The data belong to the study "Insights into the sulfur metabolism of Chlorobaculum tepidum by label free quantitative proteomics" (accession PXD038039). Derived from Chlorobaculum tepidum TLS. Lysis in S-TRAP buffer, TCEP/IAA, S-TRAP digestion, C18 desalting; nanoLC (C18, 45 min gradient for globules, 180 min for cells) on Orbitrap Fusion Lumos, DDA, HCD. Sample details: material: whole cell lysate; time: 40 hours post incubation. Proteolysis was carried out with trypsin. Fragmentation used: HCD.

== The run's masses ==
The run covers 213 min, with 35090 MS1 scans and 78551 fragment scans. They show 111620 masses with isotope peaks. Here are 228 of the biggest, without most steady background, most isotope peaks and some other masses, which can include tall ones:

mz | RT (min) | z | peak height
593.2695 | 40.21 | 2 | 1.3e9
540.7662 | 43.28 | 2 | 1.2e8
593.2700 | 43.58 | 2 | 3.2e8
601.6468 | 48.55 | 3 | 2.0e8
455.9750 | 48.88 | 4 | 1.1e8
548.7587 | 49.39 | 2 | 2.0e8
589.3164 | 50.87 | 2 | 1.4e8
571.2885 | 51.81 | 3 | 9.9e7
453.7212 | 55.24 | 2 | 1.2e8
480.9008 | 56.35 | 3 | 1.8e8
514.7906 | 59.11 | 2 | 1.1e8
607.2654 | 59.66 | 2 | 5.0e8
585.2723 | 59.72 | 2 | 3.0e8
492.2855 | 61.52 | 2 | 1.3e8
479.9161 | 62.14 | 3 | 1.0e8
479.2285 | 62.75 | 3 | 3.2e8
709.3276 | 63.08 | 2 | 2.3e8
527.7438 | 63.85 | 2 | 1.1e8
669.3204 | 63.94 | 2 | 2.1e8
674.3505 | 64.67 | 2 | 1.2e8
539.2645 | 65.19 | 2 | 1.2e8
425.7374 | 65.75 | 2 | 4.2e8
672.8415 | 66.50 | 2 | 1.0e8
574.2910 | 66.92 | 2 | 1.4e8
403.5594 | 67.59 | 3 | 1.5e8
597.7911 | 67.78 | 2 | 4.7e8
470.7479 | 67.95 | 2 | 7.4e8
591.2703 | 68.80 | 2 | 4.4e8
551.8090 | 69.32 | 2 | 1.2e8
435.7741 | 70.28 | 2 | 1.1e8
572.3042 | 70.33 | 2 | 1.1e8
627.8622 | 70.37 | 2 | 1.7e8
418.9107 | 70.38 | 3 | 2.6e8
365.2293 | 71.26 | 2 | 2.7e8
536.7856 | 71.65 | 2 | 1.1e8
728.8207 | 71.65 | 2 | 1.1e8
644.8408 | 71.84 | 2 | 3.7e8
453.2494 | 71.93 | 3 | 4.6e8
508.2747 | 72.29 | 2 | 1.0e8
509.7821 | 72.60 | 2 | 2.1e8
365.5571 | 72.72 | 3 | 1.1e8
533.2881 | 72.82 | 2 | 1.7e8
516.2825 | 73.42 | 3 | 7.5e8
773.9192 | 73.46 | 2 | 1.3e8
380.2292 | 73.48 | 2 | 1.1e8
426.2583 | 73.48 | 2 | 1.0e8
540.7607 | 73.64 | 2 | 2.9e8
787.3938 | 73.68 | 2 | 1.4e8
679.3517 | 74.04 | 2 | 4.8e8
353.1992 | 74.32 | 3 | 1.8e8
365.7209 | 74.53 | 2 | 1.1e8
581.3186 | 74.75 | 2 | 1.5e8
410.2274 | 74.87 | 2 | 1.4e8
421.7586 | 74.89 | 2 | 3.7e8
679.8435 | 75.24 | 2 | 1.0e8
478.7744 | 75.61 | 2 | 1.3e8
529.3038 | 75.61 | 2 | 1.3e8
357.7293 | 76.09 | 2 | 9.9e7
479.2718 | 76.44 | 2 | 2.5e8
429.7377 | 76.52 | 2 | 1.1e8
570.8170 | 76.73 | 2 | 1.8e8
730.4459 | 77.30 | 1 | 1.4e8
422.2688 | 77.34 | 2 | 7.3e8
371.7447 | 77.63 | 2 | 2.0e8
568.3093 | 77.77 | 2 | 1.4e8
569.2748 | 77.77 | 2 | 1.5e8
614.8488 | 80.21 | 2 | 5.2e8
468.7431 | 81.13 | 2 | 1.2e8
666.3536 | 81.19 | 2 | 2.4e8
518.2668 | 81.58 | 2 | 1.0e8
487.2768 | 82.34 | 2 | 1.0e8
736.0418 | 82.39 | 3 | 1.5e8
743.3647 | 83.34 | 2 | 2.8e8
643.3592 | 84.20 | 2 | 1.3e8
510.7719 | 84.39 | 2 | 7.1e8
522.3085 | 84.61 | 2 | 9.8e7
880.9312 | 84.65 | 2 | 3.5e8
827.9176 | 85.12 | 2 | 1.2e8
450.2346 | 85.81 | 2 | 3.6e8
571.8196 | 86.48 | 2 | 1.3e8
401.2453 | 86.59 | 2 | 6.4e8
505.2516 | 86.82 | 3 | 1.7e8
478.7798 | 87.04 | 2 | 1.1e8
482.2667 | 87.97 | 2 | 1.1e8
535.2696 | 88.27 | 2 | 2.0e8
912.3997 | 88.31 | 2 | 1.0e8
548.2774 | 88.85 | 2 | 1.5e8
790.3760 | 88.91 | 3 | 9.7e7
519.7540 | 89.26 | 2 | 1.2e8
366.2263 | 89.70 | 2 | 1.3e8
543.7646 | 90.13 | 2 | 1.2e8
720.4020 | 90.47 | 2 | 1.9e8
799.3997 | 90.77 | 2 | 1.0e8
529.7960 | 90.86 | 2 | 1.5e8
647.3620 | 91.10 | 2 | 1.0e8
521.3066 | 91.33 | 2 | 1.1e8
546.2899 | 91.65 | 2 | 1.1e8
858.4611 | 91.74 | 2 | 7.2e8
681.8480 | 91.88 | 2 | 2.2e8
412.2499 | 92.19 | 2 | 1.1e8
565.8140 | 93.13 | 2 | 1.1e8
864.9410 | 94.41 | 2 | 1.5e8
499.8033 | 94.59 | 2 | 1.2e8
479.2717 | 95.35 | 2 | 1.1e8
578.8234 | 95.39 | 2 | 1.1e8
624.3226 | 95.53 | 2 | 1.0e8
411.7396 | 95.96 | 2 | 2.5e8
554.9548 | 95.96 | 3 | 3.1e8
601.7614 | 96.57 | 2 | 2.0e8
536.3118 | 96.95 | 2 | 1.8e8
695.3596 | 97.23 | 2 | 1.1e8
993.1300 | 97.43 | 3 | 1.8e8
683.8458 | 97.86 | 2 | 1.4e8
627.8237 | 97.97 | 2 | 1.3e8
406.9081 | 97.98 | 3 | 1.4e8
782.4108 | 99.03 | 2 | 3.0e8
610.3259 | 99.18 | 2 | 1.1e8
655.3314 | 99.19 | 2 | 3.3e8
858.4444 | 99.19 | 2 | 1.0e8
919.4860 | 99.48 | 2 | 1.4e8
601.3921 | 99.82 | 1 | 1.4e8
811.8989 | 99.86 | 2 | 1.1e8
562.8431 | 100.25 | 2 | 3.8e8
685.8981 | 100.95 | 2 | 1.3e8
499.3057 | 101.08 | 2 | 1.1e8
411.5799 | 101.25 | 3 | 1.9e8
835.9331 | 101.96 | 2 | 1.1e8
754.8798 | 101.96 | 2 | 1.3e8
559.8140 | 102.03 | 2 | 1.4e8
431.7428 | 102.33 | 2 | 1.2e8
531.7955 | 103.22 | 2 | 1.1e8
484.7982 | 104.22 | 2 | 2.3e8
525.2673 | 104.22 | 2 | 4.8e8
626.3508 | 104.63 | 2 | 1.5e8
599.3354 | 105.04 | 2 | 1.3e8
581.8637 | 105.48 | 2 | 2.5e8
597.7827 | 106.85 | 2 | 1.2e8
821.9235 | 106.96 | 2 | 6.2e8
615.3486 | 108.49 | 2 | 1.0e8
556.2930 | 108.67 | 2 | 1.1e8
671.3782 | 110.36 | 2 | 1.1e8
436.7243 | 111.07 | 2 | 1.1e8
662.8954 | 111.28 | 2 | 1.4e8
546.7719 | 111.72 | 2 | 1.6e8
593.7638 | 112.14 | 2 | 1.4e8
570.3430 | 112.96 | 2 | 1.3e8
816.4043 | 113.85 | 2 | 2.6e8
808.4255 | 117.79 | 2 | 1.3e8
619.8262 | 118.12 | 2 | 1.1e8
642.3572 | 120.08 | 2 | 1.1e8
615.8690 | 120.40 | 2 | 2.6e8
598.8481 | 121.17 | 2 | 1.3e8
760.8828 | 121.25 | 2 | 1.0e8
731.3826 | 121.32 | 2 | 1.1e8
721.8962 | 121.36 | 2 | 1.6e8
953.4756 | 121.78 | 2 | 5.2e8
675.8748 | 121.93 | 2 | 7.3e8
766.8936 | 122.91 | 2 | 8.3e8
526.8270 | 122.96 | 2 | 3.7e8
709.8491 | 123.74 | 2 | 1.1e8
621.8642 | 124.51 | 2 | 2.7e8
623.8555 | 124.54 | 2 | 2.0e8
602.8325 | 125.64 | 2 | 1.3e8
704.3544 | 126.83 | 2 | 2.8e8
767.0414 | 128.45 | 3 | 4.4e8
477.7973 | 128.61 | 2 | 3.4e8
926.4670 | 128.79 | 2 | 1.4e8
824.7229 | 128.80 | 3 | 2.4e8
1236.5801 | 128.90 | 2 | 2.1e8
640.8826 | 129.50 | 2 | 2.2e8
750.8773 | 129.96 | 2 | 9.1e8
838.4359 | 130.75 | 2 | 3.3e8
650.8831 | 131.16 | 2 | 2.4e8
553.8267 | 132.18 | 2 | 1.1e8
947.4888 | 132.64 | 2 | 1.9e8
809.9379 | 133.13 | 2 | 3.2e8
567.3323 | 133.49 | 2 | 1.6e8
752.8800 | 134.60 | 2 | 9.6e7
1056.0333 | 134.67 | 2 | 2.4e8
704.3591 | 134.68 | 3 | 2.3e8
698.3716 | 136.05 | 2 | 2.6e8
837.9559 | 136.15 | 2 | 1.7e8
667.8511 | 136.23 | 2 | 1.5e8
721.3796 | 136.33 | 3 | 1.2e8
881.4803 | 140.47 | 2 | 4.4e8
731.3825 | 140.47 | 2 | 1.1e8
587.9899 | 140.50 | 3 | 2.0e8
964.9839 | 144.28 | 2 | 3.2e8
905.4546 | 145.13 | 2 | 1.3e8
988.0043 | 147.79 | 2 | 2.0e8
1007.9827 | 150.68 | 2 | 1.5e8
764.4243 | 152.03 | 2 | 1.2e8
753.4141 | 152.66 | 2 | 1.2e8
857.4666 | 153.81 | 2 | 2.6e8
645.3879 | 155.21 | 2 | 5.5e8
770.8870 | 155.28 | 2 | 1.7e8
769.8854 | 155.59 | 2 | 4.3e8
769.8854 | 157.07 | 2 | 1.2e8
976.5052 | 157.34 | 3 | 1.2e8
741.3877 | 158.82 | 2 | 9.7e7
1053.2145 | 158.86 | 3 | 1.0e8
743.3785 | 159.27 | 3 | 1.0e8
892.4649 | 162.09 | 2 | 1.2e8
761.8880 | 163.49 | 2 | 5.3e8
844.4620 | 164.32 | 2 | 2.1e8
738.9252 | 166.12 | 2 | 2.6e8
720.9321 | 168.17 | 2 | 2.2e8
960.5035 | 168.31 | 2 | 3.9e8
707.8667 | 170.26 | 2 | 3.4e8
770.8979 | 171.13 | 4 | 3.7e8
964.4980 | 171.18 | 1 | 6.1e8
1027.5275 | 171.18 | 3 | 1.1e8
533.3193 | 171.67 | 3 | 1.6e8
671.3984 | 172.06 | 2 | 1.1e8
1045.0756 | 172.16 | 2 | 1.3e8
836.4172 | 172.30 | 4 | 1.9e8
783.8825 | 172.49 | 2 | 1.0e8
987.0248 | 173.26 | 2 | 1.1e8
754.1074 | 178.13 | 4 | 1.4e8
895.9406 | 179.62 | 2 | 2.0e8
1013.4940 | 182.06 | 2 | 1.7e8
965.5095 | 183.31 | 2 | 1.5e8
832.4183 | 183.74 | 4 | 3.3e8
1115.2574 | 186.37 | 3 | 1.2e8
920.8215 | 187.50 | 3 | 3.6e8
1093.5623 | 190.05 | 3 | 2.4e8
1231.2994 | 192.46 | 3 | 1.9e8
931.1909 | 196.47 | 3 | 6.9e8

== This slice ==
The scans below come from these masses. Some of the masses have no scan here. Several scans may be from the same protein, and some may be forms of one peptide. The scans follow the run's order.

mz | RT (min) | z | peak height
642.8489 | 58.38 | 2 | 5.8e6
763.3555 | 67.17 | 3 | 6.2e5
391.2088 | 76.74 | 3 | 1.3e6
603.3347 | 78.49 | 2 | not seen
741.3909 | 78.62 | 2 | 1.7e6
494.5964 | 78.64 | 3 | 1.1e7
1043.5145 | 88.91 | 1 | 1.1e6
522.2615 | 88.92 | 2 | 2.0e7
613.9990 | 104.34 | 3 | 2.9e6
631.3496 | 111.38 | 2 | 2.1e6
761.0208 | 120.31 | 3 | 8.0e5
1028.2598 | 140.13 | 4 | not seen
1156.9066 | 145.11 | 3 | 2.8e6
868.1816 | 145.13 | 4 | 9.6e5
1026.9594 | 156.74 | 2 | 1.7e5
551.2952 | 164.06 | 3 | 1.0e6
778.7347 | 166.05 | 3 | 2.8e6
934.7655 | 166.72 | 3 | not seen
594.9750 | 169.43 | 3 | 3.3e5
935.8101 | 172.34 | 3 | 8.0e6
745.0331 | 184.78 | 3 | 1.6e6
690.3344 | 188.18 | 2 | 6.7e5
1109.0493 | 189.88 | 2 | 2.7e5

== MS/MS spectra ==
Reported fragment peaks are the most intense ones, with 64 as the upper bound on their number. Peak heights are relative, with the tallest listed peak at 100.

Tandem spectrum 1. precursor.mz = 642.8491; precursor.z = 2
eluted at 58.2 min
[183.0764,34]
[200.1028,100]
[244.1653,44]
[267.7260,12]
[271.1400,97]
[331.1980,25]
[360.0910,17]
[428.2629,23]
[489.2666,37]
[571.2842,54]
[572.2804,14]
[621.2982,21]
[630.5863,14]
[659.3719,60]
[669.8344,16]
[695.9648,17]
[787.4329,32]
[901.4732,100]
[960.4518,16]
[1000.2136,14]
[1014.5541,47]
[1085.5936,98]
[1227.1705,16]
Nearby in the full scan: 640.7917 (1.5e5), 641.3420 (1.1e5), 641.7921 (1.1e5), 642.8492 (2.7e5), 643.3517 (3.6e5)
Call: AQALNQGLGTSPK
Confidence: very high
Assignments: 244.1653 y2; 331.1980 y3; 489.2666 y5; 659.3719 y7; 787.4329 y8; 901.4732 y9; 1014.5541 y10; 1085.5936 y11; 200.1028 b2; 271.1400 b3; 183.0764 b2-NH3

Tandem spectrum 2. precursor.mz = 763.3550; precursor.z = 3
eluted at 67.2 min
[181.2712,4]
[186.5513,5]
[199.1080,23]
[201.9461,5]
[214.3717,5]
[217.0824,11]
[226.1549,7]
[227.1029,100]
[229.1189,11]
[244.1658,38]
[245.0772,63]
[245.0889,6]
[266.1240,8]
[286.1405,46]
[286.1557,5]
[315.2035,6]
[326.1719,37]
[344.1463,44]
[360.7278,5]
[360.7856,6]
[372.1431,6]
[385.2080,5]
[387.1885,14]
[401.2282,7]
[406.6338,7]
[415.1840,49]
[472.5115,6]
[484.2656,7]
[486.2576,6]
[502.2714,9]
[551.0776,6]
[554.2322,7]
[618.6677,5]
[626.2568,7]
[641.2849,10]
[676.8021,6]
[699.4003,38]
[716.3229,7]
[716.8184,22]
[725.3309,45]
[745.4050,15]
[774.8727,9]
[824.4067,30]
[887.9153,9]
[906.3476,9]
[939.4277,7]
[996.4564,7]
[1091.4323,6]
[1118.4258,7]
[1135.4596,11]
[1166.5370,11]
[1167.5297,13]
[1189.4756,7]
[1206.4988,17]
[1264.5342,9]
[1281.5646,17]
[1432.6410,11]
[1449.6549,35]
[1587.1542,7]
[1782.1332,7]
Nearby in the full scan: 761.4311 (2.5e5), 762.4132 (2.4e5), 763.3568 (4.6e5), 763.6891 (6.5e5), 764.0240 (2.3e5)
Call: AVDEVPEVPANGNGN(+0.98)GSGNGHAPK
Confidence: high
Assignments: 244.1658 y2; 315.2035 y3; 824.4067 y9; 939.4277 y10; 996.4564 y11; 1167.5297 y13; 1281.5646 y14; 641.2849 y14^2+; 676.8021 y15^2+; 1449.6549 y16; 725.3309 y16^2+; 774.8727 y17^2+; 887.9153 y19^2+; 286.1405 b3; 415.1840 b4; 226.1549 y2-H2O; 1264.5342 y14-NH3; 1432.6410 y16-NH3; 716.3229 y16-H2O^2+; 716.8184 y16-NH3^2+; 387.1885 a4; 266.1240 int GHA; 326.1719 int EVP; 344.1463 int VDE

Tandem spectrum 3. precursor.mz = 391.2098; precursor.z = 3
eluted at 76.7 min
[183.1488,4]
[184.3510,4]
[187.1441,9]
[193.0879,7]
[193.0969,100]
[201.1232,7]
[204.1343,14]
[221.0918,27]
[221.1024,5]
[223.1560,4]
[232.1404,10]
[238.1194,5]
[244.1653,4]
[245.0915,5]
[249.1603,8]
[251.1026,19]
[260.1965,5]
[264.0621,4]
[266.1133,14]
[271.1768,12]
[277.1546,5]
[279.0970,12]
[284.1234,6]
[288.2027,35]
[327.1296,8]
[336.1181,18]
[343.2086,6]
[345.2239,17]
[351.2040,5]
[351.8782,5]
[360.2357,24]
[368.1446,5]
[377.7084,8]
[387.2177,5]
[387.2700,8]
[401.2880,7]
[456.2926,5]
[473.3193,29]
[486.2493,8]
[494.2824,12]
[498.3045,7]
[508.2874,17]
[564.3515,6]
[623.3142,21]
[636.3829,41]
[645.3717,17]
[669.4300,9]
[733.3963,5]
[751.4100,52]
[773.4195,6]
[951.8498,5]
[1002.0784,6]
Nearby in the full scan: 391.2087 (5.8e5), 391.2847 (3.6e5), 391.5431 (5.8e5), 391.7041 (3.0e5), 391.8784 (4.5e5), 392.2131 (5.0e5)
Call: SIGYDYLGRK
Confidence: very high
Assignments: 360.2357 y3; 473.3193 y4; 636.3829 y5; 751.4100 y6; 486.2493 y8^2+; 201.1232 b2; 343.2086 y3-NH3; 456.2926 y4-NH3; 733.3963 y6-H2O; 336.1181 int GYD

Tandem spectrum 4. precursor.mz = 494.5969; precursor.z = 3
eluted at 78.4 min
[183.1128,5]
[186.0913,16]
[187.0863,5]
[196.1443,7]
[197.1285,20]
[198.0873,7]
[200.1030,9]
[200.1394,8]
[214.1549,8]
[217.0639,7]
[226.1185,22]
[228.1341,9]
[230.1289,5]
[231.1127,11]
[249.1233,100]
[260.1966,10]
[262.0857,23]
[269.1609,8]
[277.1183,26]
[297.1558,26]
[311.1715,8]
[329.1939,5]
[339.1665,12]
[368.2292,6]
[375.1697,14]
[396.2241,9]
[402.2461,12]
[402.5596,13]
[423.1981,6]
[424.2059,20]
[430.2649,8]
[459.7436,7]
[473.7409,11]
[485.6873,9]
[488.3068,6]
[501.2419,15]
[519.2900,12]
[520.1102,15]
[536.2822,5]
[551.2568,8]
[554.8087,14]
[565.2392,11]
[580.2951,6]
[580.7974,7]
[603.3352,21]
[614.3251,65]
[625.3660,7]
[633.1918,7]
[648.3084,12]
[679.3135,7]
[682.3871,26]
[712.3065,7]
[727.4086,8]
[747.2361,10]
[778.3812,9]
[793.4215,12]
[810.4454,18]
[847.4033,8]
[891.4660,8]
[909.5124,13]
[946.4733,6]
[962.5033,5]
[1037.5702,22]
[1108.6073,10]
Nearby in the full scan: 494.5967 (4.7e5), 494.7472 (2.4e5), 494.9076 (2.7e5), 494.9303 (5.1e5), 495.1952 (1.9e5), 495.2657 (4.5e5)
Call: FEPAGAVQGHEVIK
Confidence: very high
Assignments: 260.1966 y2; 488.3068 y4; 625.3660 y5; 682.3871 y6; 810.4454 y7; 909.5124 y8; 1037.5702 y10; 519.2900 y10^2+; 1108.6073 y11; 554.8087 y11^2+; 603.3352 y12^2+; 402.5596 y12^3+; 277.1183 b2; 793.4215 y7-NH3; 249.1233 a2; 200.1030 int AGA; 226.1185 int PAG; 228.1341 int GAV; 297.1558 int PAGA; 396.2241 int PAGAV; 423.1981 int GHEV
Likely co-fragmented peptide: M(+15.99)NIPDNLR, 2+, precursor 494.75. Ions: 262.0857 b2; 375.1697 b3; 402.2461 y3; 614.3251 y5; 727.4086 y6

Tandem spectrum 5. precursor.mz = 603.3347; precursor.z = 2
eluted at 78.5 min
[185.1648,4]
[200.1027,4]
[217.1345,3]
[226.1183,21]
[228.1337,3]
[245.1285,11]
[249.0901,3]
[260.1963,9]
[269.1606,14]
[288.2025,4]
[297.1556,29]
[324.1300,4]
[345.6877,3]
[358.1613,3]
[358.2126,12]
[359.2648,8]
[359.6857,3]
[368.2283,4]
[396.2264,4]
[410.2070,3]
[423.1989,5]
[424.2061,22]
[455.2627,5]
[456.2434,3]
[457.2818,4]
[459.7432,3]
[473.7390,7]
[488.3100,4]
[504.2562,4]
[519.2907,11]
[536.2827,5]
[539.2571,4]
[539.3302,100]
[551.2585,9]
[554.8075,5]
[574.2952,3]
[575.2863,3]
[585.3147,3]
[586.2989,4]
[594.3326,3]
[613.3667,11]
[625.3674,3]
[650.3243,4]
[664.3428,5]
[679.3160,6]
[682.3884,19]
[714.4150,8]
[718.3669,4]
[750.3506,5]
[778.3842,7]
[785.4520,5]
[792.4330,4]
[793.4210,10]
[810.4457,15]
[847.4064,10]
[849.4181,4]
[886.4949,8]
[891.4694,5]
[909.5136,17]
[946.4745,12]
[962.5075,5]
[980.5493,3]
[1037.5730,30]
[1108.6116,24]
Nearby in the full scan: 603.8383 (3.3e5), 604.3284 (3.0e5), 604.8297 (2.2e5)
Compared with scan 4, this peptide measures about 276.11 Da lighter. Shared peaks include scan 4's y5, y6, y7, y8, y10, y10^2+, y11 and y11^2+.
Call: PAGAVQGHEVIK
Confidence: very high
Assignments: 260.1963 y2; 359.2648 y3; 488.3100 y4; 625.3674 y5; 682.3884 y6; 810.4457 y7; 909.5136 y8; 455.2627 y8^2+; 980.5493 y9; 1037.5730 y10; 519.2907 y10^2+; 1108.6116 y11; 554.8075 y11^2+; 226.1183 b3; 297.1556 b4; 396.2264 b5; 718.3669 b8; 359.6857 b8^2+; 847.4064 b9; 424.2061 b9^2+; 946.4745 b10; 473.7390 b10^2+; 792.4330 y7-H2O; 793.4210 y7-NH3; 269.1606 a4; 368.2283 a5; 594.3326 prec-H2O^2+; 200.1027 int AGA; 228.1337 int VQ; 324.1300 int GHE; 423.1989 int GHEV

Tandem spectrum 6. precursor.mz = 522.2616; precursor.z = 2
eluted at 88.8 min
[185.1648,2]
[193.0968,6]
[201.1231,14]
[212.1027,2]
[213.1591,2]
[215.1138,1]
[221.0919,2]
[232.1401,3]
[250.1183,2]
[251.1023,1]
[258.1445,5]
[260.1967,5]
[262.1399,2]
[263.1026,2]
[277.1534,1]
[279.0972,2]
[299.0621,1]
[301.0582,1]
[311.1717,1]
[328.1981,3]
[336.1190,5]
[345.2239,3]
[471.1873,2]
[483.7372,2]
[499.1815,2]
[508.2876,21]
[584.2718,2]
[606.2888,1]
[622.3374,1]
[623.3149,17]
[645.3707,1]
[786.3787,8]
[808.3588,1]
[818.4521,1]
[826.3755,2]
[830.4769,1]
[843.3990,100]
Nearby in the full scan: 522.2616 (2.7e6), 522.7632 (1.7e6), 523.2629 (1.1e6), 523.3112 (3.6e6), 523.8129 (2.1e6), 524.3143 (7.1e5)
Relative to scan 3, this peptide measures about 128.10 Da lighter. Recurring here: scan 3's b2. Shifted by that mass: that scan's y3 to 232.1401 (y2 here), y4 to 345.2239 (y3 here), y5 to 508.2876 (y4 here), y6 to 623.3149 (y5 here).
Call: SIGYDYLGR
Confidence: very high
Assignments: 232.1401 y2; 345.2239 y3; 508.2876 y4; 623.3149 y5; 786.3787 y6; 843.3990 y7; 201.1231 b2; 258.1445 b3; 215.1138 y2-NH3; 328.1981 y3-NH3; 606.2888 y5-NH3; 826.3755 y7-NH3; 193.0968 int GY-CO; 221.0919 int GY; 251.1023 int YD-CO; 277.1534 int YL; 279.0972 int YD; 336.1190 int GYD; 499.1815 int GYDY

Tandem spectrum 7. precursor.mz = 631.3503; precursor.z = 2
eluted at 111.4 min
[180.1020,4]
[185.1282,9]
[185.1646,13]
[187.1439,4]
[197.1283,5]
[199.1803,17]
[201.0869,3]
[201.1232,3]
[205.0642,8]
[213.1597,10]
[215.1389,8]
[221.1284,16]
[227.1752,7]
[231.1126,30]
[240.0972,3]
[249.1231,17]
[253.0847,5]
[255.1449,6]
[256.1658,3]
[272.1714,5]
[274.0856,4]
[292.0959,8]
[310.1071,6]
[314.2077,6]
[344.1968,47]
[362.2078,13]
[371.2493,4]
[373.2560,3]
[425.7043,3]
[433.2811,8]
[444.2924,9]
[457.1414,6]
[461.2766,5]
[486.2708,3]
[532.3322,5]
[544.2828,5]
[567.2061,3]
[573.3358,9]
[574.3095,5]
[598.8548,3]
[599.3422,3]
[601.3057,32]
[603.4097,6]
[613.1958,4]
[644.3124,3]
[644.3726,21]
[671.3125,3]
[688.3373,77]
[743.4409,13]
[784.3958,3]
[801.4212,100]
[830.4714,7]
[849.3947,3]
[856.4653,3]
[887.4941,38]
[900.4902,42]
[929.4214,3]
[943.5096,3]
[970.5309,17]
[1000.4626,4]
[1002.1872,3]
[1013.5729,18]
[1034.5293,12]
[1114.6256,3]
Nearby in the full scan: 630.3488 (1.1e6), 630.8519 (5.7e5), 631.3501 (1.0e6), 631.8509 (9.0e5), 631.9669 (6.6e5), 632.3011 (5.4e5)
Call: FTLVLSGGNTPR
Confidence: very high
Assignments: 272.1714 y2; 544.2828 y5; 601.3057 y6; 688.3373 y7; 801.4212 y8; 900.4902 y9; 1013.5729 y10; 1114.6256 y11; 249.1231 b2; 362.2078 b3; 461.2766 b4; 255.1449 y2-NH3; 671.3125 y7-NH3; 784.3958 y8-NH3; 231.1126 b2-H2O; 344.1968 b3-H2O; 221.1284 a2; 433.2811 a4; 185.1646 int LV-CO; 187.1439 int TL-CO; 197.1283 int TL-H2O; 201.1232 int LS; 213.1597 int LV; 215.1389 int TL; 314.2077 int TLV

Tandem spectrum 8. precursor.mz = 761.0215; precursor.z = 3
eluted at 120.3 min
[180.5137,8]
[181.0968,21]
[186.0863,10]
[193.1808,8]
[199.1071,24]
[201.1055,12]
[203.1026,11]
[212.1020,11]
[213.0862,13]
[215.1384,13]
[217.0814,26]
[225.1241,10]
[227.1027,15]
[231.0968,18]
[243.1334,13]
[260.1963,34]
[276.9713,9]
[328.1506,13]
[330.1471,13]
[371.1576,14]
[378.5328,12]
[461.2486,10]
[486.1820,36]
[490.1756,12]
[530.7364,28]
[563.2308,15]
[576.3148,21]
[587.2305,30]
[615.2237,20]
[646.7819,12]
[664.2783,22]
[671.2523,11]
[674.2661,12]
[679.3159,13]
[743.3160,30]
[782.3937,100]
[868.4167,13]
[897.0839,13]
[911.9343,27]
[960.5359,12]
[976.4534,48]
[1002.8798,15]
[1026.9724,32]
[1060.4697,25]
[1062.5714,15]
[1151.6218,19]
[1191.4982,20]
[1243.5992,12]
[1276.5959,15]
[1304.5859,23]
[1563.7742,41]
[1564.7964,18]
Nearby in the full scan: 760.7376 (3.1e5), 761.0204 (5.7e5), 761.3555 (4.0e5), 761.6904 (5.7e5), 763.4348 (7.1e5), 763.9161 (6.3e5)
Call: MPTESGDPEADAQRYEMLLK
Confidence: high
Assignments: 260.1963 y2; 1151.6218 y9; 576.3148 y9^2+; 1563.7742 y13; 782.3937 y13^2+; 868.4167 y15^2+; 911.9343 y16^2+; 976.4534 y17^2+; 1026.9724 y18^2+; 330.1471 b3; 743.3160 b14^2+; 1062.5714 y8-H2O; 201.1055 a2; 328.1506 int PTE; 587.2305 int PTESGD

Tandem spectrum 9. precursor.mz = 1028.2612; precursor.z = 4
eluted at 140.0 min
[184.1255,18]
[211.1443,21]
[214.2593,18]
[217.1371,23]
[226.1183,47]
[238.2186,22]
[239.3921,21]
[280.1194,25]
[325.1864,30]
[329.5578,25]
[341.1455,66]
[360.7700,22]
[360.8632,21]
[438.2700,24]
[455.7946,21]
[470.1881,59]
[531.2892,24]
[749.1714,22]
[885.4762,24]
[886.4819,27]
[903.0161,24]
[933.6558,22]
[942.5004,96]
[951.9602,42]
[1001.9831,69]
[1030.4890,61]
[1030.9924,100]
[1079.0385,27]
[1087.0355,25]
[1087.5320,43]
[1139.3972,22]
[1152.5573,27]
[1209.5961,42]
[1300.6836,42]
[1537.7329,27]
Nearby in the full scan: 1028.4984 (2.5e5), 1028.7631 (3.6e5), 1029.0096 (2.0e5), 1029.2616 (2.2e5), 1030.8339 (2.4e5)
Call: LSQPLNISNASPQDEVIMLGTEEDLDETKGPKEVQER
Confidence: low
Assignments: 531.2892 y4; 885.4762 y7; 942.5004 y8; 1300.6836 y11; 1001.9831 y17^2+; 1030.4890 y18^2+; 1087.0355 y19^2+; 1152.5573 y20^2+; 325.1864 int PLN; 341.1455 int PQD; 438.2700 int PLNI; 470.1881 int PQDE; 886.4819 y7 iso1; 1030.9924 y18^2+ iso1; 1087.5320 y19^2+ iso1

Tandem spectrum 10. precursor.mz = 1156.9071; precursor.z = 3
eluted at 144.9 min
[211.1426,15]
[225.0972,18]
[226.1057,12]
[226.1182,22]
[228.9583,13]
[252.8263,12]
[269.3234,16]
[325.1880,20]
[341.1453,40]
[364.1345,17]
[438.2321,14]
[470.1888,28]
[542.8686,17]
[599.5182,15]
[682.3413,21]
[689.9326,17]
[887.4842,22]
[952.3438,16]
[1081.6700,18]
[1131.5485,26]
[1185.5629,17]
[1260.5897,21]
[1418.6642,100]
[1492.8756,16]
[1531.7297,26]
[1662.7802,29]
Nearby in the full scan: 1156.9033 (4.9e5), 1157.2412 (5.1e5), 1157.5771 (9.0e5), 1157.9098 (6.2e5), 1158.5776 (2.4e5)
Call: LSQPLNISNASPQDEVIMLGTEEDLDETKGPK
Confidence: low
Assignments: 887.4842 y8; 1131.5485 y10; 1260.5897 y11; 1418.6642 y13; 1531.7297 y14; 1662.7802 y15; 325.1880 int PLN; 341.1453 int PQD; 470.1888 int PQDE; 682.3413 int PQDEVI

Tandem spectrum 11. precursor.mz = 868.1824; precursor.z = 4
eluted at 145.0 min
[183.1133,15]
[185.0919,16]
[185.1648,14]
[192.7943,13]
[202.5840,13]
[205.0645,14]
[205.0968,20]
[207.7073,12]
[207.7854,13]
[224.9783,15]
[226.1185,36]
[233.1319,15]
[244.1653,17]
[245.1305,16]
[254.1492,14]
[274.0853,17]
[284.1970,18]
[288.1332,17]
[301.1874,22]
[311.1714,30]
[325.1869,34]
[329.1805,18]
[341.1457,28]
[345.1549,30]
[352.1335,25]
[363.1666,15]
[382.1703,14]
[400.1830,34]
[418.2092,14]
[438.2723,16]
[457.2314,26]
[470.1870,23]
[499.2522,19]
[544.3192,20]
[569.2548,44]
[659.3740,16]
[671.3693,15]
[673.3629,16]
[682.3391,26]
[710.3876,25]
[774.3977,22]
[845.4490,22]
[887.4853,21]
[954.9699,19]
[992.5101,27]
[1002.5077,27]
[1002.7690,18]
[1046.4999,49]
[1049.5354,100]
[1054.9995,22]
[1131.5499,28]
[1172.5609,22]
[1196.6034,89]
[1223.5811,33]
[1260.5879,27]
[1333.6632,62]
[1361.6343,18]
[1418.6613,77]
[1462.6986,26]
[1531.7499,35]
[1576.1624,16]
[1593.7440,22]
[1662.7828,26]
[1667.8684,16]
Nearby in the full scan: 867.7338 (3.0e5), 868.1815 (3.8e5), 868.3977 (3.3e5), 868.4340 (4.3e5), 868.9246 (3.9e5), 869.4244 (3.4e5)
Call: LSQPLNISNASPQDEVIMLGTEEDLDETKGPK picked at isotope +1
Confidence: high
Assignments: 244.1653 y2; 301.1874 y3; 659.3740 y6; 774.3977 y7; 887.4853 y8; 1002.5077 y9; 1131.5499 y10; 1260.5879 y11; 1361.6343 y12; 1418.6613 y13; 1531.7499 y14; 1662.7828 y15; 1172.5609 y21^2+; 329.1805 b3; 183.1133 b2-H2O; 311.1714 b3-H2O; 1333.6632 b13-NH3; 325.1869 int PLN; 341.1457 int PQD; 438.2723 int PLNI; 457.2314 int DEVI; 470.1870 int PQDE; 569.2548 int PQDEV; 682.3391 int PQDEVI

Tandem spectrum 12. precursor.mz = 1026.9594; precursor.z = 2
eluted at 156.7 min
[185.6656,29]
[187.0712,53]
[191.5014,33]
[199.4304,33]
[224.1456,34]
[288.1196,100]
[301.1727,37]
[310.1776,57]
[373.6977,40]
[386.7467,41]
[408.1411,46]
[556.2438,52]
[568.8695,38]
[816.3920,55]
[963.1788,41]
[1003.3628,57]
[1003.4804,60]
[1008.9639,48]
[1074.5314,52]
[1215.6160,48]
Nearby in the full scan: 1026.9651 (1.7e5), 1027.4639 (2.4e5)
Call: TGEYEDGSLGEVFIDMYK
Confidence: low
Assignments: 310.1776 y2; 556.2438 y4; 816.3920 y6; 288.1196 b3; 408.1411 int YED

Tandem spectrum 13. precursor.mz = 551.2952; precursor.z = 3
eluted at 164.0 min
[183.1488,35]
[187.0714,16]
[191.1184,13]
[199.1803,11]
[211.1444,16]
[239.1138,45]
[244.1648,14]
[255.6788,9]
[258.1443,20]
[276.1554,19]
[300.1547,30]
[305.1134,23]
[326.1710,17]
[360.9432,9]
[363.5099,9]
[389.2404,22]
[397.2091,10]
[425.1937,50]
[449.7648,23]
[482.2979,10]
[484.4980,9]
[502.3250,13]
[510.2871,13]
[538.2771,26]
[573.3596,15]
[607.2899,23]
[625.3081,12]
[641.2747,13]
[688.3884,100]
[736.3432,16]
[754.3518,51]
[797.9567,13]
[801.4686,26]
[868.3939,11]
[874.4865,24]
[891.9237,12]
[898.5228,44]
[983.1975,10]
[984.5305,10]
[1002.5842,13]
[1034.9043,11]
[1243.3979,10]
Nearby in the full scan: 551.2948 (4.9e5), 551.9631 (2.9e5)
Call: THWISEPLDALLEK
Confidence: very high
Assignments: 276.1554 y2; 389.2404 y3; 502.3250 y4; 573.3596 y5; 688.3884 y6; 801.4686 y7; 898.5228 y8; 449.7648 y8^2+; 239.1138 b2; 425.1937 b3; 538.2771 b4; 625.3081 b5; 754.3518 b6; 258.1443 y2-H2O; 736.3432 b6-H2O; 183.1488 int PL-CO; 187.0714 int DA; 211.1444 int PL; 300.1547 int LDA; 326.1710 int PLD; 397.2091 int PLDA

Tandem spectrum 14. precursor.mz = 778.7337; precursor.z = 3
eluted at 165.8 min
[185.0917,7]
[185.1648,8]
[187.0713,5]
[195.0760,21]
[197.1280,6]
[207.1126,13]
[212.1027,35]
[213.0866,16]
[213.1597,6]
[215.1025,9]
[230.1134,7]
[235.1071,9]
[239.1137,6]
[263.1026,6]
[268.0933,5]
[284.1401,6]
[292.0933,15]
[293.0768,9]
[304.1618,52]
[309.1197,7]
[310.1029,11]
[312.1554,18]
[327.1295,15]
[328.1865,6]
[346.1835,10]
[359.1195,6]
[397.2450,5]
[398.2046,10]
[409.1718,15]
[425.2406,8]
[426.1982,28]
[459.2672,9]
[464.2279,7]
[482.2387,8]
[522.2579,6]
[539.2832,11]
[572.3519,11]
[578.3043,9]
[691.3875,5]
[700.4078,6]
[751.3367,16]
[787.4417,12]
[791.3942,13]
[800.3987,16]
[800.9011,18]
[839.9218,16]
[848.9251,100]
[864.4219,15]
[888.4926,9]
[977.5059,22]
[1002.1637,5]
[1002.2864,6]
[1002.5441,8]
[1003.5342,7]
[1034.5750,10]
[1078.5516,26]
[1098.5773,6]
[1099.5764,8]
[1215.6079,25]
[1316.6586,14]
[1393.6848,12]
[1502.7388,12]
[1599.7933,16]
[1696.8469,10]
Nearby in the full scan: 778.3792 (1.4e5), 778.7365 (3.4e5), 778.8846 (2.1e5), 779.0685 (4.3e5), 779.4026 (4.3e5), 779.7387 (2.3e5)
Call: NPDVIVPPWTHTLLFQGDER
Confidence: very high
Assignments: 304.1618 y2; 751.3367 y6; 864.4219 y7; 977.5059 y8; 1078.5516 y9; 1215.6079 y10; 1316.6586 y11; 1502.7388 y12; 1599.7933 y13; 800.3987 y13^2+; 1696.8469 y14; 848.9251 y14^2+; 212.1027 b2; 327.1295 b3; 426.1982 b4; 539.2832 b5; 791.3942 y13-H2O^2+; 839.9218 y14-H2O^2+; 195.0760 b2-NH3; 309.1197 b3-H2O; 310.1029 b3-NH3; 409.1718 b4-NH3; 522.2579 b5-NH3; 398.2046 a4; 185.0917 int PD-CO; 185.1648 int VI-CO; 197.1280 int VP; 213.0866 int PD; 213.1597 int VI; 215.1025 int DV; 239.1137 int TH; 284.1401 int PW; 312.1554 int PDV; 328.1865 int DVI; 425.2406 int PDVI; 482.2387 int PPWT; 800.9011 y13^2+ iso1
Likely co-fragmented peptide: AYGDPAFEYFGINTSQLINGR, 3+, precursor 778.38. Ions: 235.1071 b2; 346.1835 y3; 459.2672 y4; 572.3519 y5; 700.4078 y6; 787.4417 y7; 888.4926 y8

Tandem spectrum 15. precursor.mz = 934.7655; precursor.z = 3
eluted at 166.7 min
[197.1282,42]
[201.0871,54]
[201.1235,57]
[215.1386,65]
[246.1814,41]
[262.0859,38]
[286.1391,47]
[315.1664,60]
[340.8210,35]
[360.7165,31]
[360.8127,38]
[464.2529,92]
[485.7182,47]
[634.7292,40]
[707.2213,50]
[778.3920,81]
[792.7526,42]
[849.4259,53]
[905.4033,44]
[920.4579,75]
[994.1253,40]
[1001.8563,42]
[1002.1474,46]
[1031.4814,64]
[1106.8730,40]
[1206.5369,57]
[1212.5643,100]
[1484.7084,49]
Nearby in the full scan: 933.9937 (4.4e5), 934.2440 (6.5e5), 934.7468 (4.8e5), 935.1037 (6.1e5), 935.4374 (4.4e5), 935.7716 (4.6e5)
Call: TVNM(+15.99)PSSATTAEIGDVYEAAWQSMVK
Confidence: high
Assignments: 246.1814 y2; 464.2529 y4; 778.3920 y6; 849.4259 y7; 920.4579 y8; 1212.5643 y10; 201.1235 b2; 315.1664 b3; 905.4033 b9; 1206.5369 b12; 201.0871 int AE; 262.0859 int NM(+15.99); 286.1391 int IGD

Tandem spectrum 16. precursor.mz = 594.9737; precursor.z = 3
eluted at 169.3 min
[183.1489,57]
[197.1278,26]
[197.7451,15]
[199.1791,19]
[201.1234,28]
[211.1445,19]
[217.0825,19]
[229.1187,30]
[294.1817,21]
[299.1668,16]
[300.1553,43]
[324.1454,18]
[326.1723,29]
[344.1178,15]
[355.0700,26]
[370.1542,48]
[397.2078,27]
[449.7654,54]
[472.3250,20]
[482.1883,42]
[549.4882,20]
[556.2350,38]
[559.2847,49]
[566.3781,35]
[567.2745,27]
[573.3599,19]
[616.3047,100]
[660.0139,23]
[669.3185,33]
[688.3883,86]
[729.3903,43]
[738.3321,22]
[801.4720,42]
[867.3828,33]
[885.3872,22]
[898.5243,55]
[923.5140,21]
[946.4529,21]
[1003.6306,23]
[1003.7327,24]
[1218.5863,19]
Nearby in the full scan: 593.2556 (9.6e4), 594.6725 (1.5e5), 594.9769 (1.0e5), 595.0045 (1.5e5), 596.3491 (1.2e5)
Relative to scan 13, the neutral mass is about 131.04 Da heavier. Recurring here: scan 13's y5, y6, y7, y8 and y8^2+. Moved by the same mass: that scan's b2 to 370.1542 (b3 here), b3 to 556.2350 (b4 here), b4 to 669.3185 (b5 here), b6 to 885.3872 (b7 here).
Call: MTHWISEPLDALLEK
Confidence: very high
Assignments: 573.3599 y5; 688.3883 y6; 801.4720 y7; 898.5243 y8; 449.7654 y8^2+; 370.1542 b3; 556.2350 b4; 669.3185 b5; 885.3872 b7; 738.3321 b6-H2O; 867.3828 b7-H2O; 300.1553 int LDA; 326.1723 int PLD; 397.2078 int PLDA

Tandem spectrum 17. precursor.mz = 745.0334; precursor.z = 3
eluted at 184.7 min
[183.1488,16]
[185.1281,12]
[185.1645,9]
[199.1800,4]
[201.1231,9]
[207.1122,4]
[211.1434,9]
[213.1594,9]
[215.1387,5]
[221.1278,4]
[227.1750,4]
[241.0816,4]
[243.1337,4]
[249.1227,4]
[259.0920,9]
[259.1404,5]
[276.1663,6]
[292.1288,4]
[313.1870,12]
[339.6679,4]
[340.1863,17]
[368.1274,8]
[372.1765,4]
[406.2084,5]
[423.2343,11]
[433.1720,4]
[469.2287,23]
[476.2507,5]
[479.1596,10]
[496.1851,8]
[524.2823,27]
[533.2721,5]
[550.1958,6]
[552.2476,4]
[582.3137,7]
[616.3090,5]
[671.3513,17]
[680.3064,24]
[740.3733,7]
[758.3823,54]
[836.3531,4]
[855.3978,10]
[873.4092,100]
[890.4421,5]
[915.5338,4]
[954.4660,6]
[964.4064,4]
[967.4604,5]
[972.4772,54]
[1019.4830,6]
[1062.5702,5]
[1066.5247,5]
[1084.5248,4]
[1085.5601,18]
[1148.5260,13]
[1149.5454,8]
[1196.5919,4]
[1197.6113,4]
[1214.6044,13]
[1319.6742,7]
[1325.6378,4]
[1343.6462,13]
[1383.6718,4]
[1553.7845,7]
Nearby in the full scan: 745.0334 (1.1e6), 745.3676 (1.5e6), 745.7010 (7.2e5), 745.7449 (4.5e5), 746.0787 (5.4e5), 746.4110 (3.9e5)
Call: ALQYGM(+15.99)PLEELVDSFTFTR
Confidence: very high
Assignments: 276.1663 y2; 423.2343 y3; 524.2823 y4; 671.3513 y5; 758.3823 y6; 873.4092 y7; 972.4772 y8; 1085.5601 y9; 1214.6044 y10; 1343.6462 y11; 1553.7845 y13; 185.1281 b2; 313.1870 b3; 476.2507 b4; 533.2721 b5; 680.3064 b6; 890.4421 b8; 1019.4830 b9; 1148.5260 b10; 259.1404 y2-NH3; 406.2084 y3-NH3; 740.3733 y6-H2O; 855.3978 y7-H2O; 954.4660 y8-H2O; 1196.5919 y10-H2O; 1325.6378 y11-H2O; 616.3090 b6-CH4SO; 1084.5248 b10-CH4SO; 1197.6113 b11-CH4SO; 183.1488 int PL-CO; 185.1645 int LV-CO; 211.1434 int PL; 213.1594 int LV; 215.1387 int LE-CO; 221.1278 int FT-CO; 241.0816 int EE-H2O; 243.1337 int LE; 249.1227 int FT; 259.0920 int EE; 292.1288 int QY; 340.1863 int PLE; 368.1274 int YGM(+15.99); 372.1765 int LEE; 469.2287 int PLEE; 496.1851 int QYGM(+15.99); 582.3137 int PLEEL

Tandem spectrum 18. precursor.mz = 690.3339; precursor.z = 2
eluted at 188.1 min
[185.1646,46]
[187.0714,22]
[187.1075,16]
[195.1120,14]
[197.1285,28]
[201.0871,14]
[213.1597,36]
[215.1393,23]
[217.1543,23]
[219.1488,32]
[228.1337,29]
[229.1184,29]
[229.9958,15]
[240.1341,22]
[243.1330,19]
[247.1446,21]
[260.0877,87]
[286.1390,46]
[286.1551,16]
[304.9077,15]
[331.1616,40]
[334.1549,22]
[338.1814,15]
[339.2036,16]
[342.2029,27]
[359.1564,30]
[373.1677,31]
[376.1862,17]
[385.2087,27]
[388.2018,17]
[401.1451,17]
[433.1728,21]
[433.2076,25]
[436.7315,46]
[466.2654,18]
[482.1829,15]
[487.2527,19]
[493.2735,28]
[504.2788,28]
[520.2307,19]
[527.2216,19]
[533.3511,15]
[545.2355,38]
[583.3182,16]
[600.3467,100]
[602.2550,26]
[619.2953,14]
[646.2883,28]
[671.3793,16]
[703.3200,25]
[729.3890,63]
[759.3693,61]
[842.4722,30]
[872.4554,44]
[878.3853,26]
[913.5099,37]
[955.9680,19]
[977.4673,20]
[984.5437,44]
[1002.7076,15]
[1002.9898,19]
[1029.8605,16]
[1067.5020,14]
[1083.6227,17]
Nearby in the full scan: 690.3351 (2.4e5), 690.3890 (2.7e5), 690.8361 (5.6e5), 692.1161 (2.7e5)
Call: SGDVWWFVEGVV
Confidence: very high
Assignments: 217.1543 y2; 260.0877 b3; 359.1564 b4; 545.2355 b5; 878.3853 b7; 385.2087 y4-H2O; 527.2216 b5-H2O; 331.1616 a4
Likely co-fragmented peptide: LM(+15.99)GADAALLIVAALEPSQLR, 3+, precursor 690.05. Ions: 600.3467 y5; 646.2883 b7; 729.3890 y6; 759.3693 b8; 842.4722 y7; 872.4554 b9; 913.5099 y8; 984.5437 y9; 1083.6227 y10

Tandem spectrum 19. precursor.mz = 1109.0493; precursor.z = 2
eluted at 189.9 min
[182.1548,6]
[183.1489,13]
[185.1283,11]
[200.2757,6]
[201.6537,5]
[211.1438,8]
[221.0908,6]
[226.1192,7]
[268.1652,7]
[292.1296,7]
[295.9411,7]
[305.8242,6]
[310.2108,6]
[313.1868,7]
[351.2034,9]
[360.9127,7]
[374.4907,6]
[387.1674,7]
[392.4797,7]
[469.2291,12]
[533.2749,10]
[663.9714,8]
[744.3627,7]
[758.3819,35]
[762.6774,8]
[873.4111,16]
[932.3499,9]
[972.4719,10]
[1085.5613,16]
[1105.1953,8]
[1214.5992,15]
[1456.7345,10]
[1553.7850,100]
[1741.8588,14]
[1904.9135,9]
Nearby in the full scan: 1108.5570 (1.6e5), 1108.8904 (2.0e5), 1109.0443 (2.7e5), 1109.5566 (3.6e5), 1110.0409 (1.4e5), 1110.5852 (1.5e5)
Relative to scan 17, this peptide measures about 15.99 Da lighter. The peaks in common include scan 17's b3, b5, y6, y7, y8, y9, y10 and y13.
Call: ALQYGMPLEELVDSFTFTR
Confidence: very high
Assignments: 758.3819 y6; 873.4111 y7; 972.4719 y8; 1085.5613 y9; 1214.5992 y10; 1456.7345 y12; 1553.7850 y13; 1741.8588 y15; 1904.9135 y16; 185.1283 b2; 313.1868 b3; 533.2749 b5; 183.1489 int PL-CO; 211.1438 int PL; 221.0908 int YG; 292.1296 int QY; 469.2291 int PLEE

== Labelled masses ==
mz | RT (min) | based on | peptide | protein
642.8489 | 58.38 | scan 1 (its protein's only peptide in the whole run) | AQALNQGLGTSPK | Polysulfide reductase, subunit B, putative (Q8KF37) (rests on one peptide)
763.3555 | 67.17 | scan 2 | AVDEVPEVPANGNGN(+0.98)GSGNGHAPK | Vitamin B12-dependent ribonucleotide reductase (Q8KEV4)
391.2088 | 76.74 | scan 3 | SIGYDYLGRK | Vitamin B12-dependent ribonucleotide reductase (Q8KEV4)
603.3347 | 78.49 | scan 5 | PAGAVQGHEVIK | Vitamin B12-dependent ribonucleotide reductase (Q8KEV4)
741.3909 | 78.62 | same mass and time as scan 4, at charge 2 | FEPAGAVQGHEVIK | Vitamin B12-dependent ribonucleotide reductase (Q8KEV4)
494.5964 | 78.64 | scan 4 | FEPAGAVQGHEVIK | Vitamin B12-dependent ribonucleotide reductase (Q8KEV4)
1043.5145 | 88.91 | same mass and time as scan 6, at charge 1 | SIGYDYLGR | Vitamin B12-dependent ribonucleotide reductase (Q8KEV4)
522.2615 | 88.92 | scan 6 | SIGYDYLGR | Vitamin B12-dependent ribonucleotide reductase (Q8KEV4)
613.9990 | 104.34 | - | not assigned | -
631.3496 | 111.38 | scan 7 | FTLVLSGGNTPR | pgl
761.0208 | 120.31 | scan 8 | MPTESGDPEADAQRYEMLLK | pgl
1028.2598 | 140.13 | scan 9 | LSQPLNISNASPQDEVIMLGTEEDLDETKGPKEVQER (uncertain) | Vitamin B12-dependent ribonucleotide reductase (Q8KEV4), if the peptide is right
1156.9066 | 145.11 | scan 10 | LSQPLNISNASPQDEVIMLGTEEDLDETKGPK (uncertain) | Vitamin B12-dependent ribonucleotide reductase (Q8KEV4), if the peptide is right
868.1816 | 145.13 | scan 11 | LSQPLNISNASPQDEVIMLGTEEDLDETKGPK picked at isotope +1 | Vitamin B12-dependent ribonucleotide reductase (Q8KEV4)
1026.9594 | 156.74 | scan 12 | TGEYEDGSLGEVFIDMYK (uncertain) | Vitamin B12-dependent ribonucleotide reductase (Q8KEV4), if the peptide is right
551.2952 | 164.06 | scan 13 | THWISEPLDALLEK | pgl
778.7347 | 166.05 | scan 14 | NPDVIVPPWTHTLLFQGDER | pgl
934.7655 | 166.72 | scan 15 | TVNM(+15.99)PSSATTAEIGDVYEAAWQSMVK | Vitamin B12-dependent ribonucleotide reductase (Q8KEV4)
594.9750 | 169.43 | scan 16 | MTHWISEPLDALLEK | pgl
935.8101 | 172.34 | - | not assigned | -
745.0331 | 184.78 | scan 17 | ALQYGM(+15.99)PLEELVDSFTFTR | Vitamin B12-dependent ribonucleotide reductase (Q8KEV4)
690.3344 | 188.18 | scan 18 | SGDVWWFVEGVV | pgl
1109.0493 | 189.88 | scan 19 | ALQYGMPLEELVDSFTFTR | Vitamin B12-dependent ribonucleotide reductase (Q8KEV4)

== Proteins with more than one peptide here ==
- Scans 2, 3, 4, 5, 6, 11, 15, 17 and 19: 8 peptides of Vitamin B12-dependent ribonucleotide reductase (CT0578, Q8KEV4). These scans cover residues 835-860, 871-902, 979-1011, 1023-1032 and 1039-1062 of its 1129 residues. Scans 9, 10 and 12 may belong here too.
- Scans 7, 8, 13, 14, 16 and 18: 6 peptides of 6-phosphogluconolactonase (pgl, Q8KBB8). These scans cover residues 4-18, 37-48, 80-99, 131-150 and 256-267 of its 267 residues.